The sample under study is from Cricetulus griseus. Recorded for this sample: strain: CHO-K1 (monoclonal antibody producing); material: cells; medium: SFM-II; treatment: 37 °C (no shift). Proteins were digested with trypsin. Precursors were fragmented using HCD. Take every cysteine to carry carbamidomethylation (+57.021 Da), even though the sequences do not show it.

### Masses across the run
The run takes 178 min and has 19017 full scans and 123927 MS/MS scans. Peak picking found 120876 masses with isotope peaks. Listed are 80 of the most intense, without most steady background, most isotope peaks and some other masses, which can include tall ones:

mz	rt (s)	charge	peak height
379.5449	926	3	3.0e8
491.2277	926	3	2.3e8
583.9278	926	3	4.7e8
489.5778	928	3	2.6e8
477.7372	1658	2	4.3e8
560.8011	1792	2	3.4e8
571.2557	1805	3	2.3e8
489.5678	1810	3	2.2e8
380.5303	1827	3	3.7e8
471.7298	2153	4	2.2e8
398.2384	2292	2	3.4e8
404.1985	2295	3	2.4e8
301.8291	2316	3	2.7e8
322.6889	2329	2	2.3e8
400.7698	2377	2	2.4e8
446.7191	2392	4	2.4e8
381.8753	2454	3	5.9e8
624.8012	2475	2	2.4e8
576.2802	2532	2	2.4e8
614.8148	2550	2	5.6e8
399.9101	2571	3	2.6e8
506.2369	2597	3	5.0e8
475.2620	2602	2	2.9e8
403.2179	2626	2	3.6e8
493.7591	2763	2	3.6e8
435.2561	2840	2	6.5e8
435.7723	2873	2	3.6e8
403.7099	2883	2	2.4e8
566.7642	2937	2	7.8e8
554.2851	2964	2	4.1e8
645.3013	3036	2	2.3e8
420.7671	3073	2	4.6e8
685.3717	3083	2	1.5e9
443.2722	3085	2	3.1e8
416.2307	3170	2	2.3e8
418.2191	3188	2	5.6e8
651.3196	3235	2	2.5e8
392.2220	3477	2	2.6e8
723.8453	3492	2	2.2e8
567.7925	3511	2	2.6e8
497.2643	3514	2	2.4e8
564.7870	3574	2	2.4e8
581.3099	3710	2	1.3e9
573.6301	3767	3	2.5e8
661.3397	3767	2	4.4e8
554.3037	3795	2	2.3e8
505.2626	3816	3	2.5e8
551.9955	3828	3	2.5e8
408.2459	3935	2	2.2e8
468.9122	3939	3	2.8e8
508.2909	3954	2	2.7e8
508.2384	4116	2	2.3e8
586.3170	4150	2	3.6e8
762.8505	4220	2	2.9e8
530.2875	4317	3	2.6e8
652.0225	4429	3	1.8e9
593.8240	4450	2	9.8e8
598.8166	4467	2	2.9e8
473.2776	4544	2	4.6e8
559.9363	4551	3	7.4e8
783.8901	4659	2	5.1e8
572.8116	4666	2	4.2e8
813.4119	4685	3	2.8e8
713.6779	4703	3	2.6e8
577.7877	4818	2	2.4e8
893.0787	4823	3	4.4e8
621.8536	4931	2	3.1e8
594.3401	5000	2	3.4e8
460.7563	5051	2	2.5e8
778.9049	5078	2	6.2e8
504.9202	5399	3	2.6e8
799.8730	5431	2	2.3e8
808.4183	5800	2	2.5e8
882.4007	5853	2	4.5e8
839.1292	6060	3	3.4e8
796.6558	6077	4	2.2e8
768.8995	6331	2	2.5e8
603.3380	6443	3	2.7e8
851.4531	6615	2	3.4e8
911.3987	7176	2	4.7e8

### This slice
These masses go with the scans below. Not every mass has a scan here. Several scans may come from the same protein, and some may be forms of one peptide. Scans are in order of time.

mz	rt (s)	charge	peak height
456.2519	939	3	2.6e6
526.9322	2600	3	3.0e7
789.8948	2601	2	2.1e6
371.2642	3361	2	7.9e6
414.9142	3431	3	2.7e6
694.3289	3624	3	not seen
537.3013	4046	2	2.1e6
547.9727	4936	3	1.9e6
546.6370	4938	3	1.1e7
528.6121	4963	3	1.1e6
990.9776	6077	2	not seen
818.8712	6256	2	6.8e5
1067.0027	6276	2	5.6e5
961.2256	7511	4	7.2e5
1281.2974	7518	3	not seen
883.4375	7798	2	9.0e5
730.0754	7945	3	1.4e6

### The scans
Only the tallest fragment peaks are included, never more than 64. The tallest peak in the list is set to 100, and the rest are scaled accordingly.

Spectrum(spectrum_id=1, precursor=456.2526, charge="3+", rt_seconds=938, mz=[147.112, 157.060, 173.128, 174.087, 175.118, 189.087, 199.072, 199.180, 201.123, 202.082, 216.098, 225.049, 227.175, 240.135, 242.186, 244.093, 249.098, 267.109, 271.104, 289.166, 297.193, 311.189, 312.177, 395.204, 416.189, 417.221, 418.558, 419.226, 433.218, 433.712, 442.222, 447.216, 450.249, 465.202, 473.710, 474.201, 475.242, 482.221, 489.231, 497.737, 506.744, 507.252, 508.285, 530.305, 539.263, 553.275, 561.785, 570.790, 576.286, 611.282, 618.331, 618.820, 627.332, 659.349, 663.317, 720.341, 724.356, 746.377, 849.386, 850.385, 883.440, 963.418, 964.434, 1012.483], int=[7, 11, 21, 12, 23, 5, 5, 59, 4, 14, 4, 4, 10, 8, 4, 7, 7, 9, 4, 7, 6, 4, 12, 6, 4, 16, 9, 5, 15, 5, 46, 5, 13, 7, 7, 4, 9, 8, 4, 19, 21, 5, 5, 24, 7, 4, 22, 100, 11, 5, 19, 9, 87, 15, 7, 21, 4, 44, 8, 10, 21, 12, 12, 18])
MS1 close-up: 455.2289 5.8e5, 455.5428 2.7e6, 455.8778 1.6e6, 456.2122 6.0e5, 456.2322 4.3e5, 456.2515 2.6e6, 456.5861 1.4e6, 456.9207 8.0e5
Peak identities: y9(2+) (570.79) | y10(2+) (627.33) | a2 (199.18) | y7(2+) (442.22) | y6 (746.38) | y4 (530.31) | y1 (175.12) | y9-H2O(2+) (561.79) | y7 (883.44) | y8(2+) (506.74) | y8-H2O(2+) (497.74) | y10-H2O(2+) (618.33) | y8 (1012.48) | y3 (417.22) | y7-H2O(2+) (433.22) | y5 (659.35) | precursor-H2O(3+) (450.25) | b2 (227.18) | y10(3+) (418.56) | y10-NH3(2+) (618.82) | int. EH (267.11) | int. EH-H2O (249.10) | y2 (289.17) | int. KEH (395.20) | b7(2+) (419.23) | int. LKEH (508.29) | y7-NH3(2+) (433.71) | b5(2+) (311.19) | int. LK (242.19)
Likeliest peptide: LLKEHSELQNR
Assignment confidence: 0.99
Source protein: B-cell receptor-associated protein (Bcap29, G3I7S8)
Another precursor seems to contribute: NSSINEGSTYHR (3+), giving b2 (202.08) | y2 (312.18) | y3 (475.24) | y4 (576.29) | y5 (663.32) | y6 (720.34) | y7 (849.39)

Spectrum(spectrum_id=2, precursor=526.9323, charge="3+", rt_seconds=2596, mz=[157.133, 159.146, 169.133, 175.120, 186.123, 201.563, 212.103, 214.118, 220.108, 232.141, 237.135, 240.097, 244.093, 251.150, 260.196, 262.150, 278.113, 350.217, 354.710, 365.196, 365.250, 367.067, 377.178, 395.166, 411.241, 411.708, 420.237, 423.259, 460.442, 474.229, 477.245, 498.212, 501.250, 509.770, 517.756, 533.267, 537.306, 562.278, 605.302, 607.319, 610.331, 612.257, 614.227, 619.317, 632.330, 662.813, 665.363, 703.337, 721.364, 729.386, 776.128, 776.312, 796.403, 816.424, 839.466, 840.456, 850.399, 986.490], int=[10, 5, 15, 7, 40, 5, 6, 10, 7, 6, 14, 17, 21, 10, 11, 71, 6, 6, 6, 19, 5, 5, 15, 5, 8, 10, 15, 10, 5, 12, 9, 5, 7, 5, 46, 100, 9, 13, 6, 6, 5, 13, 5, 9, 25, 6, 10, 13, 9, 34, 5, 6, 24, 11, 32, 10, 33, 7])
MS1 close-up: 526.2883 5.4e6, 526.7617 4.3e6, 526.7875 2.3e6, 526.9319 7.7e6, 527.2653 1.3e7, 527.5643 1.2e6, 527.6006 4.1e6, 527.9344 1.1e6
Peak identities: y5 (533.27) | y2 (262.15) | y7 (729.39) | b8 (850.40) | y6 (632.33) | b3 (244.09) | y7(2+) (365.20) | y3 (377.18) | y10(2+) (562.28) | b9(2+) (474.23) | int. LH (251.15) | b7 (721.36) | y1 (175.12) | y9 (986.49) | int. VLH (350.22) | int. HQE (395.17)
Likeliest peptide: GGEVLHQEPVGVDSR
Assignment confidence: 0.99
Source protein: Intercellular adhesion molecule 1 (ICAM1, Q9ERF7)
Another precursor seems to contribute: QQMQNYLK (2+), giving y2 (260.20) | y3 (423.26) | y4 (537.31) | y5 (665.36) | y6 (796.40)

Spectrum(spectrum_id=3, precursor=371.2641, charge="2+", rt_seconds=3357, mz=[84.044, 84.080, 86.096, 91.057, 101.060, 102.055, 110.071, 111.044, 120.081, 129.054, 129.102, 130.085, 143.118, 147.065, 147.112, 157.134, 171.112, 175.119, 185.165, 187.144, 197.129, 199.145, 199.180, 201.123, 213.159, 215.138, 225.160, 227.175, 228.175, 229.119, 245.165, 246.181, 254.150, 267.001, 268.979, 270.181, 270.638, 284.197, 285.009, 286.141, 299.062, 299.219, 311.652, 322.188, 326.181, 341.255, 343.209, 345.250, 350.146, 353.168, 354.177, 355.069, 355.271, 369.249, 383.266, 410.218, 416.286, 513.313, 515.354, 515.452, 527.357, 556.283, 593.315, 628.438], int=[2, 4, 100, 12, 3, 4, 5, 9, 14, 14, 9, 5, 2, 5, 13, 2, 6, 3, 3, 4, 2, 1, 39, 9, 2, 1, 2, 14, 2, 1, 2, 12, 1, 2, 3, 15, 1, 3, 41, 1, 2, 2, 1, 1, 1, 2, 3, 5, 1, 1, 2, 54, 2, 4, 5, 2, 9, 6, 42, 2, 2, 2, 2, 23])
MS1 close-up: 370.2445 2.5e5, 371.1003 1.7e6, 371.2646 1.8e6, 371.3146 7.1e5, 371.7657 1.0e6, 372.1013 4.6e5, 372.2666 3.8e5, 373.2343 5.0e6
Peak identities: imm(L/I) (86.10) | y5 (515.35) | a2 (199.18) | y6 (628.44) | int. VAV (270.18) | b2 (227.18) | y1 (147.11) | y2 (246.18) | y4 (416.29) | y1-H2O (129.10) | int. VA (171.11) | y1-NH3 (130.09) | int. LVAV (383.27) | y3 (345.25) | imm(K-NH3) (84.08) | int. VAVV (369.25) | int. LVA (284.20) | int. LV-CO (185.17) | int. VA-CO (143.12) | int. LV (213.16) | int. VV (199.15)
Likeliest peptide: ILVAVVK
Assignment confidence: 0.95
Source protein: 26S proteasome non-ATPase regulatory subunit 12 (Psmd12, A0A9J7GC45)

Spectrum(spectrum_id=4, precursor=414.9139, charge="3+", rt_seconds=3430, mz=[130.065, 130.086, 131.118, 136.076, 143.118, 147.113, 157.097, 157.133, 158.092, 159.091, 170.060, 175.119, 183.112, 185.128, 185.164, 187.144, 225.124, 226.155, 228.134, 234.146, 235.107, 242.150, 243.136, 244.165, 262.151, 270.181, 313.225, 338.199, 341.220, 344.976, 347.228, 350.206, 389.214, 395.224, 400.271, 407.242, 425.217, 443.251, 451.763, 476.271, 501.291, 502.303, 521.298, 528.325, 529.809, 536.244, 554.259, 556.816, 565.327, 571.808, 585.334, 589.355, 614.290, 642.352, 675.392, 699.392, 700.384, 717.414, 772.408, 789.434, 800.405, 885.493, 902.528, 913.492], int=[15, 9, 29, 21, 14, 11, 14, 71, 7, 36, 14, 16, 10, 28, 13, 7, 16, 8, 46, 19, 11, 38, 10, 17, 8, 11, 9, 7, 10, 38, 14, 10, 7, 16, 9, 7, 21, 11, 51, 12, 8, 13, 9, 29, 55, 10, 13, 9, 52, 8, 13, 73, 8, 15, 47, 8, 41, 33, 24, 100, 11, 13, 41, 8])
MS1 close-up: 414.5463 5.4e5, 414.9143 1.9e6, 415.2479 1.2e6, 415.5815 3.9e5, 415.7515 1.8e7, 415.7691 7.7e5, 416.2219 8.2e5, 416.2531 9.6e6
Peak identities: y6 (789.43) | a2 (157.13) | y9(2+) (529.81) | y10(2+) (565.33) | y7(2+) (451.76) | y5 (675.39) | int. IN (228.13) | y7 (902.53) | b3 (242.15) | y4 (528.33) | b2 (185.13) | y6-NH3 (772.41) | y2 (244.17) | y6(2+) (395.22) | int. GV (157.10) | y7-NH3 (885.49) | y7-NH3(2+) (443.25) | y1 (147.11) | int. GVI (270.18) | b4 (341.22) | y1-NH3 (130.09) | y3 (400.27) | y10-NH3(2+) (556.82) | y9-NH3(2+) (521.30) | a4 (313.23) | y8(2+) (501.29) | y2-H2O (226.16) | y5(2+) (338.20)
Likeliest peptide: LAGVINFQRPK
Assignment confidence: 0.99
Source protein: 26S proteasome non-ATPase regulatory subunit 12 (Psmd12, A0A9J7GC45)

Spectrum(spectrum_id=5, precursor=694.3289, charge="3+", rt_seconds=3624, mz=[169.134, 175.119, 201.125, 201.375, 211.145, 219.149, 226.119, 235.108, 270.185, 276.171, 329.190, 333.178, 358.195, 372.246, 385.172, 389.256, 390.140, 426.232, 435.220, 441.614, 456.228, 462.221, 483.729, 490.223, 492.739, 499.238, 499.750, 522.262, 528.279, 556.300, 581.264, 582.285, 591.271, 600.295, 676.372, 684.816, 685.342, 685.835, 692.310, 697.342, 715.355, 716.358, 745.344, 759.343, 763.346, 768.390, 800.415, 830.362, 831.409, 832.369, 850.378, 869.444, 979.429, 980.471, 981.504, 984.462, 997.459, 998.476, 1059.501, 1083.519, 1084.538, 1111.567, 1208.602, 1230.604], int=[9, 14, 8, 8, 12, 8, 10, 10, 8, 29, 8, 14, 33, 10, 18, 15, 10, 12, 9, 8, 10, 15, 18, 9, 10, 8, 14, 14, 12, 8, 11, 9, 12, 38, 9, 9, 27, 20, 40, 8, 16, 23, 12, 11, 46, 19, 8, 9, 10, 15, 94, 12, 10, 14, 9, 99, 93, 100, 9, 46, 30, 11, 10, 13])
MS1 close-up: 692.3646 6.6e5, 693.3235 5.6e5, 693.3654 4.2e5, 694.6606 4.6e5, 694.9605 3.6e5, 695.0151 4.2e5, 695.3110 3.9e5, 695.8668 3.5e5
Peak identities: b10 (984.46) | y8 (850.38) | y9 (997.46) | y7 (763.35) | b11 (1083.52) | y6 (692.31) | b6 (600.30) | b14-H2O(2+) (685.84) | b8 (768.39) | int. PATD (385.17) | b10-H2O(2+) (483.73) | y8-H2O (832.37) | y4 (462.22) | y3 (333.18) | b12 (1230.60) | y5 (591.27) | y7-H2O (745.34) | b9 (869.44) | int. FS (235.11) | b10(2+) (492.74) | y9-H2O (979.43) | b6-H2O (582.29) | b9(2+) (435.22) | y9-H2O(2+) (490.22) | b7 (697.34)
Likeliest peptide: KGSPETPATDVFSATEEGEK as its M+1 isotope
Assignment confidence: 0.99
Source protein: 26S proteasome non-ATPase regulatory subunit 12 (Psmd12, A0A9J7GC45)

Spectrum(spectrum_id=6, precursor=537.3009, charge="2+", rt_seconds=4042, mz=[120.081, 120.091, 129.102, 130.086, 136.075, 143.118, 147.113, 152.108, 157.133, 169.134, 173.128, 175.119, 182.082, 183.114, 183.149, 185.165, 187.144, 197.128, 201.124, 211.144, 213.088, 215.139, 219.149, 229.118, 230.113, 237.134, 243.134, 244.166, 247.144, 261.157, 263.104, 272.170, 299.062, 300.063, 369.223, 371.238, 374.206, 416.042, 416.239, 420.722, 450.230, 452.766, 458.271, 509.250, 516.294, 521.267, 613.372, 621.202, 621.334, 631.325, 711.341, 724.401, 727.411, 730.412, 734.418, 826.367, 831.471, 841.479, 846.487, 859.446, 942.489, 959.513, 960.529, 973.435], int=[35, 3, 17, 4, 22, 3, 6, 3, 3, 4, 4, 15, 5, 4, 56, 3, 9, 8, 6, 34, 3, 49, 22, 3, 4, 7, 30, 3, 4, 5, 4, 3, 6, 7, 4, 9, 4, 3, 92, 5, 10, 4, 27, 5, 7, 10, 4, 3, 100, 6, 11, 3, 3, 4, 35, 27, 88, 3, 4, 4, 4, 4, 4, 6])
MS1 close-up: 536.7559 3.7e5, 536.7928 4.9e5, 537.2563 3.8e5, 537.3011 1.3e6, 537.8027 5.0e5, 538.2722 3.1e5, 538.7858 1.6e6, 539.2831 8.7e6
Peak identities: y5 (621.33) | y7(2+) (416.24) | y7 (831.47) | int. PL-CO (183.15) | a2 (215.14) | y6 (734.42) | int. PL (211.14) | b2 (243.13) | y4 (458.27) | imm(Y) (136.08) | y1 (175.12) | y3 (371.24) | int. PV (197.13) | int. PLY (374.21) | int. PV-CO (169.13)
Likeliest peptide: LEPLYSPVR
Assignment confidence: 0.99
Source protein: Tuftelin-interacting protein 11 (Tfip11, G3HTC0)

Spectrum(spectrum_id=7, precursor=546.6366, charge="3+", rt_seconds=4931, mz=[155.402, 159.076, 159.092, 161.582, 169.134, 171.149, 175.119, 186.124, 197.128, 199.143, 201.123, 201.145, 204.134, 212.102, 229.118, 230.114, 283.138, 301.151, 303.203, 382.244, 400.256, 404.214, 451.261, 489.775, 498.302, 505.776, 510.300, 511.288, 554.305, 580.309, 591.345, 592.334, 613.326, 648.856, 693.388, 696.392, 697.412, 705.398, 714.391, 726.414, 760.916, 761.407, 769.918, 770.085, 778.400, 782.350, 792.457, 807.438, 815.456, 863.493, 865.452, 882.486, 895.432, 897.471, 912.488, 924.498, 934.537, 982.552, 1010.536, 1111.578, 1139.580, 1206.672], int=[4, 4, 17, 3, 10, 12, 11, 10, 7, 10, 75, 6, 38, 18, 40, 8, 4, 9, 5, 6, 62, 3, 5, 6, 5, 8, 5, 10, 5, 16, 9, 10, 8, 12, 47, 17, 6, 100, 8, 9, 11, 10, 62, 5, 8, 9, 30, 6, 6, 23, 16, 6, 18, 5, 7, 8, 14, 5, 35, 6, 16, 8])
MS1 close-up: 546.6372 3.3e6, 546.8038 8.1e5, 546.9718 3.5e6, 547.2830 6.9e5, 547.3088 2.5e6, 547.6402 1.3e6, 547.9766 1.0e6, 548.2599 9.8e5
Peak identities: y12(2+) (705.40) | a2 (201.12) | y13(2+) (769.92) | y4 (400.26) | b2 (229.12) | y2 (204.13) | imm(W) (159.09) | y12-H2O(2+) (696.39) | y11(2+) (648.86) | y13-H2O(2+) (760.92) | y5-NH3 (511.29) | int. PV-CO (169.13) | y2-H2O (186.12) | y13-NH3(2+) (761.41) | y10(2+) (591.35) | b6 (726.41) | y6 (714.39) | b5 (613.33) | y8 (912.49) | int. PV (197.13) | y4-H2O (382.24) | y3 (303.20) | int. LDRL (498.30)
Likeliest peptide: VELDRLPTWQPVGK
Assignment confidence: 0.99
Source protein: Intercellular adhesion molecule 1 (ICAM1, Q9ERF7)
Another precursor seems to contribute: GTAAVLEYLR (2+), giving b2 (159.08) | y1 (175.12) | b3 (230.11) | b4 (301.15) | y4 (580.31) | y5 (693.39) | y6 (792.46) | y7 (863.49) | y8 (934.54)

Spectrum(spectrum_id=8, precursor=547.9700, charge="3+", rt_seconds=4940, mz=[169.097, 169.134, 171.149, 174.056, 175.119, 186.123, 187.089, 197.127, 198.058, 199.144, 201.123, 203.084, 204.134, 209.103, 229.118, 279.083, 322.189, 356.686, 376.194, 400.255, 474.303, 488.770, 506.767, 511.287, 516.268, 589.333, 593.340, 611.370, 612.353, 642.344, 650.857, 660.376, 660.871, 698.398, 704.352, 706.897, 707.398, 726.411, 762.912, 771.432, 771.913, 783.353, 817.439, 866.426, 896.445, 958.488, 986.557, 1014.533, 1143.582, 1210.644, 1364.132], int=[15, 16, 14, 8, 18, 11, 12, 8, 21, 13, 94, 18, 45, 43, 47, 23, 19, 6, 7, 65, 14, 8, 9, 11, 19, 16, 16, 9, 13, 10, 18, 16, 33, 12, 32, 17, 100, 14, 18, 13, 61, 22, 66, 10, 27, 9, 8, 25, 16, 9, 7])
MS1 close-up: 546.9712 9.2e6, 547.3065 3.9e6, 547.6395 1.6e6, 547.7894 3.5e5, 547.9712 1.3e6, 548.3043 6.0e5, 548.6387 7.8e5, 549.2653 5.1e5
Compared with scan 7, the neutral mass is about 4.00 Da heavier. Recurring here: that scan's b2, b6, y2 and y4. Shifted by that mass, divided by the ion's charge: that scan's y10(2+) to 593.34, y11(2+) to 650.86, y12(2+) to 707.40, y13(2+) to 771.91.
Peak identities: y12(2+) (707.40) | a2 (201.12) | y4 (400.26) | y13(2+) (771.91) | b2 (229.12) | y2 (204.13) | y13-H2O(2+) (762.91) | y11(2+) (650.86) | int. PV-CO (169.13) | y10(2+) (593.34) | b6 (726.41) | y12-H2O(2+) (698.40) | y5-NH3 (511.29) | y2-H2O (186.12) | y11-NH3(2+) (642.34) | int. PV (197.13)
Likeliest peptide: VELDRLPTW(kyn)QPVGK
Assignment confidence: 0.85
Source protein: Intercellular adhesion molecule 1 (ICAM1, Q9ERF7)

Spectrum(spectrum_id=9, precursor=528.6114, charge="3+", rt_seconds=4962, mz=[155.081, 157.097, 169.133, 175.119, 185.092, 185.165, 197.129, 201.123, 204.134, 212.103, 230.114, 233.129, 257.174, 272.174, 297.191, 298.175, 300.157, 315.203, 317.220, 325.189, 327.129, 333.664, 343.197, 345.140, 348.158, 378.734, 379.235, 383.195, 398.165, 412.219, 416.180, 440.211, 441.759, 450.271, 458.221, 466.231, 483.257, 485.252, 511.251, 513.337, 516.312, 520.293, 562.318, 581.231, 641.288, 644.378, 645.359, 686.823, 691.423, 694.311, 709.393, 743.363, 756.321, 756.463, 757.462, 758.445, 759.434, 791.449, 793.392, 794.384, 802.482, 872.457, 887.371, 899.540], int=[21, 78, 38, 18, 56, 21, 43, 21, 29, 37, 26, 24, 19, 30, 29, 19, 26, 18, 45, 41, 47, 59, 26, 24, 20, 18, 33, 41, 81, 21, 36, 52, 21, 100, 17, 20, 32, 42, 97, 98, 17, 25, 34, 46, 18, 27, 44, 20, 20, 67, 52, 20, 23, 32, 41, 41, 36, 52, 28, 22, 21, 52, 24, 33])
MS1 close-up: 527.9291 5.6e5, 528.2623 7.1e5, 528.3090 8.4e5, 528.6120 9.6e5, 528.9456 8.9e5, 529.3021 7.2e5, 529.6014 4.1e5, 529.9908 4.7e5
Peak identities: y5 (513.34) | b6 (694.31) | y7 (791.45) | b5 (581.23) | y3 (317.22) | y2 (204.13) | b7 (793.39) | y6 (644.38) | y5(2+) (257.17)
Likeliest peptide: AEEHNIVFMPVIGK
Assignment confidence: 0.99
Source protein: Tuftelin-interacting protein 11 (Tfip11, G3HTC0)
Another precursor seems to contribute: SPLLEIVER (2+), giving y1 (175.12) | b2 (185.09) | b3 (298.18) | y4 (516.31) | y5 (645.36) | y6 (758.45)

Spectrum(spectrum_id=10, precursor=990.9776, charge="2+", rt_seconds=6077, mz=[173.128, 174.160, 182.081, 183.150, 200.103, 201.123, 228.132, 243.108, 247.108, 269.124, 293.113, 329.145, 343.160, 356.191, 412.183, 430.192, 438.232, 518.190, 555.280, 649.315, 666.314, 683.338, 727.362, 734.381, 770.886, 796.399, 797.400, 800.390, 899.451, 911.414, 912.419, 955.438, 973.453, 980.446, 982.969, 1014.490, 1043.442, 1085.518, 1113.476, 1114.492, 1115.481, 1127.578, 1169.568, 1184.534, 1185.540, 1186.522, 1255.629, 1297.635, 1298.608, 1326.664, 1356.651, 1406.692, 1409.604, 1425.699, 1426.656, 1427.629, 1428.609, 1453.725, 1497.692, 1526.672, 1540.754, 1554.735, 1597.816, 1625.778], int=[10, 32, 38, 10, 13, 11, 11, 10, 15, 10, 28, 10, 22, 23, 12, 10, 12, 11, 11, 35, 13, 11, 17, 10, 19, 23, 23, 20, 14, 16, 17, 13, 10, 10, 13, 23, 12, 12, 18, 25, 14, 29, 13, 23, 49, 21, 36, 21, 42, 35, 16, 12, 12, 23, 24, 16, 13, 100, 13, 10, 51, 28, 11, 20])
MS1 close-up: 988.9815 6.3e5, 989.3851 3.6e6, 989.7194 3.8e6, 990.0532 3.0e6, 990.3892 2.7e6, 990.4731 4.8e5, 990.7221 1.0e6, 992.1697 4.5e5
Peak identities: -
Likeliest peptide: none found

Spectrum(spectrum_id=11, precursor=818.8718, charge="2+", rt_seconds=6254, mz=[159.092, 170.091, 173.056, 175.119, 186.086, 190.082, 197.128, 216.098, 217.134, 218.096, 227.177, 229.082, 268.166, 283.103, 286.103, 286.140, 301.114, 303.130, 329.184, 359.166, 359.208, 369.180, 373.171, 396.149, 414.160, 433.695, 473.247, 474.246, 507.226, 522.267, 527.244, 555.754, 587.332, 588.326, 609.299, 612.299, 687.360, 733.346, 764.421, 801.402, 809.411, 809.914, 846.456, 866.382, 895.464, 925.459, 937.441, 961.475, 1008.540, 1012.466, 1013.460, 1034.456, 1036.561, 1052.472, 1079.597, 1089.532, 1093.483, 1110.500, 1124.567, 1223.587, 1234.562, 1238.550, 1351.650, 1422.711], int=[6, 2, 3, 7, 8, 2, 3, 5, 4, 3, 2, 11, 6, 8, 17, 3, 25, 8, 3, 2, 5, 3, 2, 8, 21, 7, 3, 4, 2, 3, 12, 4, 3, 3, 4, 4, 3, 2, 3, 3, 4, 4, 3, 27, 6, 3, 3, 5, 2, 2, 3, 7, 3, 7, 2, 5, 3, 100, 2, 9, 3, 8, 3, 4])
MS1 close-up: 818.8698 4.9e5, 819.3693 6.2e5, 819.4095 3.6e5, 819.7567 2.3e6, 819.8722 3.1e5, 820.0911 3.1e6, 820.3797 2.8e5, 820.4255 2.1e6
Peak identities: y9 (1110.50) | y7 (866.38) | int. DGQ (301.11) | b4 (414.16) | b3 (286.10) | b5 (527.24) | b2 (229.08) | y10 (1223.59) | int. GQ (186.09) | b4-H2O (396.15) | y7(2+) (433.70) | y1 (175.12) | y3 (359.21) | y5 (609.30) | y9(2+) (555.75) | y10(2+) (612.30) | int. DG (173.06) | y11 (1351.65) | y8 (1013.46) | y9-NH3 (1093.48) | y4 (522.27) | y8(2+) (507.23)
Likeliest peptide: (ac)-ADGQLPFPCSYPSR
Assignment confidence: 0.99
Source protein: Heat shock protein beta-8 (Hspb8, G3GU64)

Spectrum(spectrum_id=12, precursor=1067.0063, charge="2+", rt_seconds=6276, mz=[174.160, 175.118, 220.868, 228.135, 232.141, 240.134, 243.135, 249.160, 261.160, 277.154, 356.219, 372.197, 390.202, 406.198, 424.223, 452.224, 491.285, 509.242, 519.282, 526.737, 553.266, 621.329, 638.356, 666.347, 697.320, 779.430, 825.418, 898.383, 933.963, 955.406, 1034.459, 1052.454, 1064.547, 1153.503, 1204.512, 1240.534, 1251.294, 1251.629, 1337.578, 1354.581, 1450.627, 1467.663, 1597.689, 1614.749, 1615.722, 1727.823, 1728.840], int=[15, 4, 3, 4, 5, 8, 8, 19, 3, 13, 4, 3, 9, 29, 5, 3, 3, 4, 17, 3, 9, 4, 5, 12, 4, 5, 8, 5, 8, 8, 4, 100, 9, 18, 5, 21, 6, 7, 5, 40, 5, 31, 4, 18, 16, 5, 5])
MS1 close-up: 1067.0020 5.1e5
Peak identities: y12 (1052.45) | y15 (1354.58) | y16 (1467.66) | b3 (406.20) | y14 (1240.53) | a2 (249.16) | y17 (1614.75) | y13 (1153.50) | b4 (519.28) | b2 (277.15) | b5 (666.35) | int. ELF (390.20) | b9-NH3 (1064.55) | y11 (955.41) | int. IE (243.14) | a5 (638.36) | y18 13C (1728.84) | b6 (779.43) | y10 (898.38) | y2 (232.14) | y18 (1727.82) | y16-NH3 (1450.63) | int. IEL (356.22) | y5 (509.24) | int. LN (228.14) | y7 (697.32) | y1 (175.12) | y17-NH3 (1597.69) | y12-H2O (1034.46) | y12(2+) (526.74) | int. LF (261.16) | y4 (452.22) | a4 (491.29)
Likeliest peptide: YIELFLNSTPGGGSGMGGYGR
Assignment confidence: 0.99
Source protein: Heterogeneous nuclear ribonucleoprotein H3 (Hnrnph3, A0A8C2N1F1)

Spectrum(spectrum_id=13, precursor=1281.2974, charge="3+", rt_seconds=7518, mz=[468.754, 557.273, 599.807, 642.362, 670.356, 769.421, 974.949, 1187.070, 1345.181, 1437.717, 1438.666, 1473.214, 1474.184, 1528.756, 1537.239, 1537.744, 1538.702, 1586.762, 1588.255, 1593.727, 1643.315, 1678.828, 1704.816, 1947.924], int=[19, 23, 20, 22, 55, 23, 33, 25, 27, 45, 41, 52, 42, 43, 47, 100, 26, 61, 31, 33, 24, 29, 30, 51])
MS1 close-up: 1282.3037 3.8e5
Peak identities: y27(2+) 13C (1537.74) | y28(2+) (1586.76) | b6 (670.36) | y26(2+) (1473.21) | y16 (1947.92) | y27(2+) (1537.24) | y25(2+) (1437.72) | y27-NH3(2+) (1528.76) | y13 (1593.73) | y30(2+) (1678.83) | y29(2+) (1643.32) | b5 (557.27) | b7 (769.42) | a6 (642.36)
Likeliest peptide: VEWAALVQAADTLNLAEVPKEPTEGYEHDETFLR
Assignment confidence: 0.60
Source protein: Multifunctional methyltransferase subunit TRM112-like protein (Trmt112, A0A9J7JLJ3), if the peptide is right

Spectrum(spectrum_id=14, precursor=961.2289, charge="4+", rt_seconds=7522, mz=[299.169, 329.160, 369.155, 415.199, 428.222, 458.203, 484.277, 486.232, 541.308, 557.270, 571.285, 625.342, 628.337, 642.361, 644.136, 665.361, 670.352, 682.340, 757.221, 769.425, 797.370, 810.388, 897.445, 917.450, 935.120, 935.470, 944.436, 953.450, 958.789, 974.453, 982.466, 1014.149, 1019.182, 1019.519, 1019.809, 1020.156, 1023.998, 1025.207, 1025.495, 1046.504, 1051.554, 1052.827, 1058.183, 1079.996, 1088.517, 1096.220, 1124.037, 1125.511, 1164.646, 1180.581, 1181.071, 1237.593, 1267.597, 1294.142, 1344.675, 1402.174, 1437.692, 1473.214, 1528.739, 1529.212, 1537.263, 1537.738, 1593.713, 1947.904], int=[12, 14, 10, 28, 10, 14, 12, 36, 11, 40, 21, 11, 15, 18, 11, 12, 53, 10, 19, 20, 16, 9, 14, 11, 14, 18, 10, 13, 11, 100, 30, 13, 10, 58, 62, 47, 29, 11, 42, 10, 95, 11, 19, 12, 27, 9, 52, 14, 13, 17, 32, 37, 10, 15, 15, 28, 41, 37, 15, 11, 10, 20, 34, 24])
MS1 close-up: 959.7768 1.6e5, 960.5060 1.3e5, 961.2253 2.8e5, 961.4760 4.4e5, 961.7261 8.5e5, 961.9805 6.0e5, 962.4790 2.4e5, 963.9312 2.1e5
Peak identities: y16(2+) (974.45) | b20-H2O(2+) (1051.55) | b6 (670.35) | y19(2+) (1124.04) | y25(2+) (1437.69) | b5 (557.27) | y26(2+) (1473.21) | y21(2+) (1237.59) | b4 (486.23) | y13 (1593.71) | y26(3+) (982.47) | y17(2+) (1024.00) | b3 (415.20) | y24(2+) (1402.17) | y18(2+) (1088.52) | y16 (1947.90) | b7 (769.43) | y28(3+) (1058.18) | a6 (642.36) | y20(2+) (1180.58) | y13(2+) (797.37) | y27-NH3(2+) (1528.74) | y22(2+) (1294.14) | y23(2+) (1344.68) | y24(3+) (935.12) | int. WAA (329.16) | int. EWAA (458.20) | y18-NH3(2+) (1080.00) | y5 (665.36) | int. VQA (299.17) | y7 (917.45) | y25(3+) (958.79) | y8 (1046.50) | y27(2+) (1537.26) | int. PKEPTE (682.34)
Likeliest peptide: VEWAALVQAADTLNLAEVPKEPTEGYEHDETFLR
Assignment confidence: 0.99
Source protein: Multifunctional methyltransferase subunit TRM112-like protein (Trmt112, A0A9J7JLJ3)

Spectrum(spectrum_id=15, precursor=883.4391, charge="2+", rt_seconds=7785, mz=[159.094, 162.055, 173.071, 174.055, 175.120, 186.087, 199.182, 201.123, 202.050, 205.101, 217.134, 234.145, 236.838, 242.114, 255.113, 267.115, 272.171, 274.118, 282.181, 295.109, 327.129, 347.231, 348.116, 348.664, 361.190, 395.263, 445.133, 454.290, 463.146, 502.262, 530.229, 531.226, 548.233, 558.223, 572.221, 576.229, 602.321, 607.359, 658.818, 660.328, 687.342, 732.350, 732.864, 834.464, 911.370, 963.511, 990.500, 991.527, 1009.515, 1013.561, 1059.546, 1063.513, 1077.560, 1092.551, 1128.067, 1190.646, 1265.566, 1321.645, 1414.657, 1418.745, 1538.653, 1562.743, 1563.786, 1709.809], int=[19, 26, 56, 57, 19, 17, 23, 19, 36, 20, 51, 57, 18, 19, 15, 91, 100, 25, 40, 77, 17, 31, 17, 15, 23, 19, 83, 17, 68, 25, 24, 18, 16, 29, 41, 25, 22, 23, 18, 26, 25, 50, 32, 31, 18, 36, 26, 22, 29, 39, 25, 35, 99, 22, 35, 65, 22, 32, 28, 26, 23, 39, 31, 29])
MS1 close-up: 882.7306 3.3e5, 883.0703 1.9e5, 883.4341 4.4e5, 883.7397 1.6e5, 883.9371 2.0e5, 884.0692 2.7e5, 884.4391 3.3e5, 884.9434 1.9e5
Peak identities: y9 (1077.56) | b3-H2O (445.13) | b3 (463.15) | y10 (1190.65) | y2 (234.15) | y9-CH4SO (1013.56) | y8 (963.51) | y7 (834.46) | y3 (347.23) | b4-H2O (558.22) | y12 (1418.75) | b4 (576.23) | y9-H2O (1059.55) | y5 (607.36) | imm(W) (159.09) | b2 (348.12) | a4 (548.23)
Likeliest peptide: EW(diox)DLLNENIM(ox)LLSK
Assignment confidence: 0.90
Source protein: 26S proteasome non-ATPase regulatory subunit 12 (Psmd12, A0A9J7GC45)

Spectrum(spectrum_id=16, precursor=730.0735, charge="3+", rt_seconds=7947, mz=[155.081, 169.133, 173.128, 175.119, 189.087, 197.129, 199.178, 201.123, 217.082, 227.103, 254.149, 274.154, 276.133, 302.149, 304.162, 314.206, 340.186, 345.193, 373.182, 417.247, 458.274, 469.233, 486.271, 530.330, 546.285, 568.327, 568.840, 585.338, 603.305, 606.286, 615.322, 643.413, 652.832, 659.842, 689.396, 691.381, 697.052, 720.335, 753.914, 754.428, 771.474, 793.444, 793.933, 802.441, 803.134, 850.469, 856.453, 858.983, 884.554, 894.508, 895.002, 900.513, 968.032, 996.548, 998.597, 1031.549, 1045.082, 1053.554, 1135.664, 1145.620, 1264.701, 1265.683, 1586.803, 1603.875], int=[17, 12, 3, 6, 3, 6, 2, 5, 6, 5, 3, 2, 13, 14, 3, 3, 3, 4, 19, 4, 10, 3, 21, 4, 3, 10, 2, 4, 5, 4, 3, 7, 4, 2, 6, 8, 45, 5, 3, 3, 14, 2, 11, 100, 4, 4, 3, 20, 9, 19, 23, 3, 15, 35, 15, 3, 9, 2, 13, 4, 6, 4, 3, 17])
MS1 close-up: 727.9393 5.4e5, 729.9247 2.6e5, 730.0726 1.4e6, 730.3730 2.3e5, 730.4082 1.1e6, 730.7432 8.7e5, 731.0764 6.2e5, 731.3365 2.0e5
Peak identities: y13(2+) (802.44) | y18(3+) (697.05) | y17(2+) (996.55) | y15(2+) 13C (895.00) | int. PGFAL (486.27) | y14(2+) (858.98) | y15(2+) (894.51) | y13 (1603.88) | int. PG (155.08) | y8 (998.60) | y16(2+) (968.03) | int. PGF (302.15) | y6 (771.47) | int. GFA (276.13) | y9 (1135.66) | a2 (169.13) | y13-NH3(2+) (793.93) | y9(2+) (568.33) | y7 (884.55) | y18(2+) (1045.08) | y5 (643.41) | b2 (197.13) | y11(2+) (689.40) | y1 (175.12) | y10 (1264.70) | int. PE (227.10) | int. PELEHN (720.34) | y4 (530.33) | b6 (585.34) | b12(2+) (652.83) | int. PELEH (606.29) | y3 (417.25) | y14-NH3(2+) (850.47) | b3 (254.15) | int. LPE (340.19) | y2 (304.16) | y12(2+) (753.91) | y13-H2O(2+) (793.44) | b10 (1053.55)
Likeliest peptide: VPGFALPELEHNLQLLIER
Assignment confidence: 0.99
Source protein: Tuftelin-interacting protein 11 (Tfip11, G3HTC0)

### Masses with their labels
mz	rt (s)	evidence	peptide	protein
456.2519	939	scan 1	LLKEHSELQNR	Bcap29
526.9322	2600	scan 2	GGEVLHQEPVGVDSR	ICAM1
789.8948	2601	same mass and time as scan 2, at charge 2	GGEVLHQEPVGVDSR	ICAM1
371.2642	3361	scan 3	ILVAVVK	Psmd12
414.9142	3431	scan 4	LAGVINFQRPK	Psmd12
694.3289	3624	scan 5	KGSPETPATDVFSATEEGEK as its M+1 isotope	Psmd12
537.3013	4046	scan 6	LEPLYSPVR	Tfip11
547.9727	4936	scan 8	VELDRLPTW(kyn)QPVGK	ICAM1
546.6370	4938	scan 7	VELDRLPTWQPVGK	ICAM1
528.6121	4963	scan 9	AEEHNIVFMPVIGK	Tfip11
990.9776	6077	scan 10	not assigned	-
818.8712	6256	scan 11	(ac)-ADGQLPFPCSYPSR	Hspb8
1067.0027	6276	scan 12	YIELFLNSTPGGGSGMGGYGR	Hnrnph3
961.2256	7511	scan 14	VEWAALVQAADTLNLAEVPKEPTEGYEHDETFLR	Trmt112
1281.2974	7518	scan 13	VEWAALVQAADTLNLAEVPKEPTEGYEHDETFLR (uncertain)	Trmt112, if the peptide is right
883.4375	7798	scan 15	EW(diox)DLLNENIM(ox)LLSK	Psmd12
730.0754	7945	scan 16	VPGFALPELEHNLQLLIER	Tfip11

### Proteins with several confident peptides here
- Scans 2, 7 and 8: 2 peptides of Intercellular adhesion molecule 1 (ICAM1, Q9ERF7). These scans cover residues 115-128 and 152-166 of its 527 residues.
- Scans 3, 4, 5 and 15: 4 peptides of 26S proteasome non-ATPase regulatory subunit 12 (Psmd12, A0A9J7GC45). These scans cover residues 66-72, 79-92, 330-349 and 409-419 of its 456 residues.
- Scans 6, 9 and 16: 3 peptides of Tuftelin-interacting protein 11 (Tfip11, G3HTC0). These scans cover residues 312-330, 563-571 and 781-794 of its 837 residues.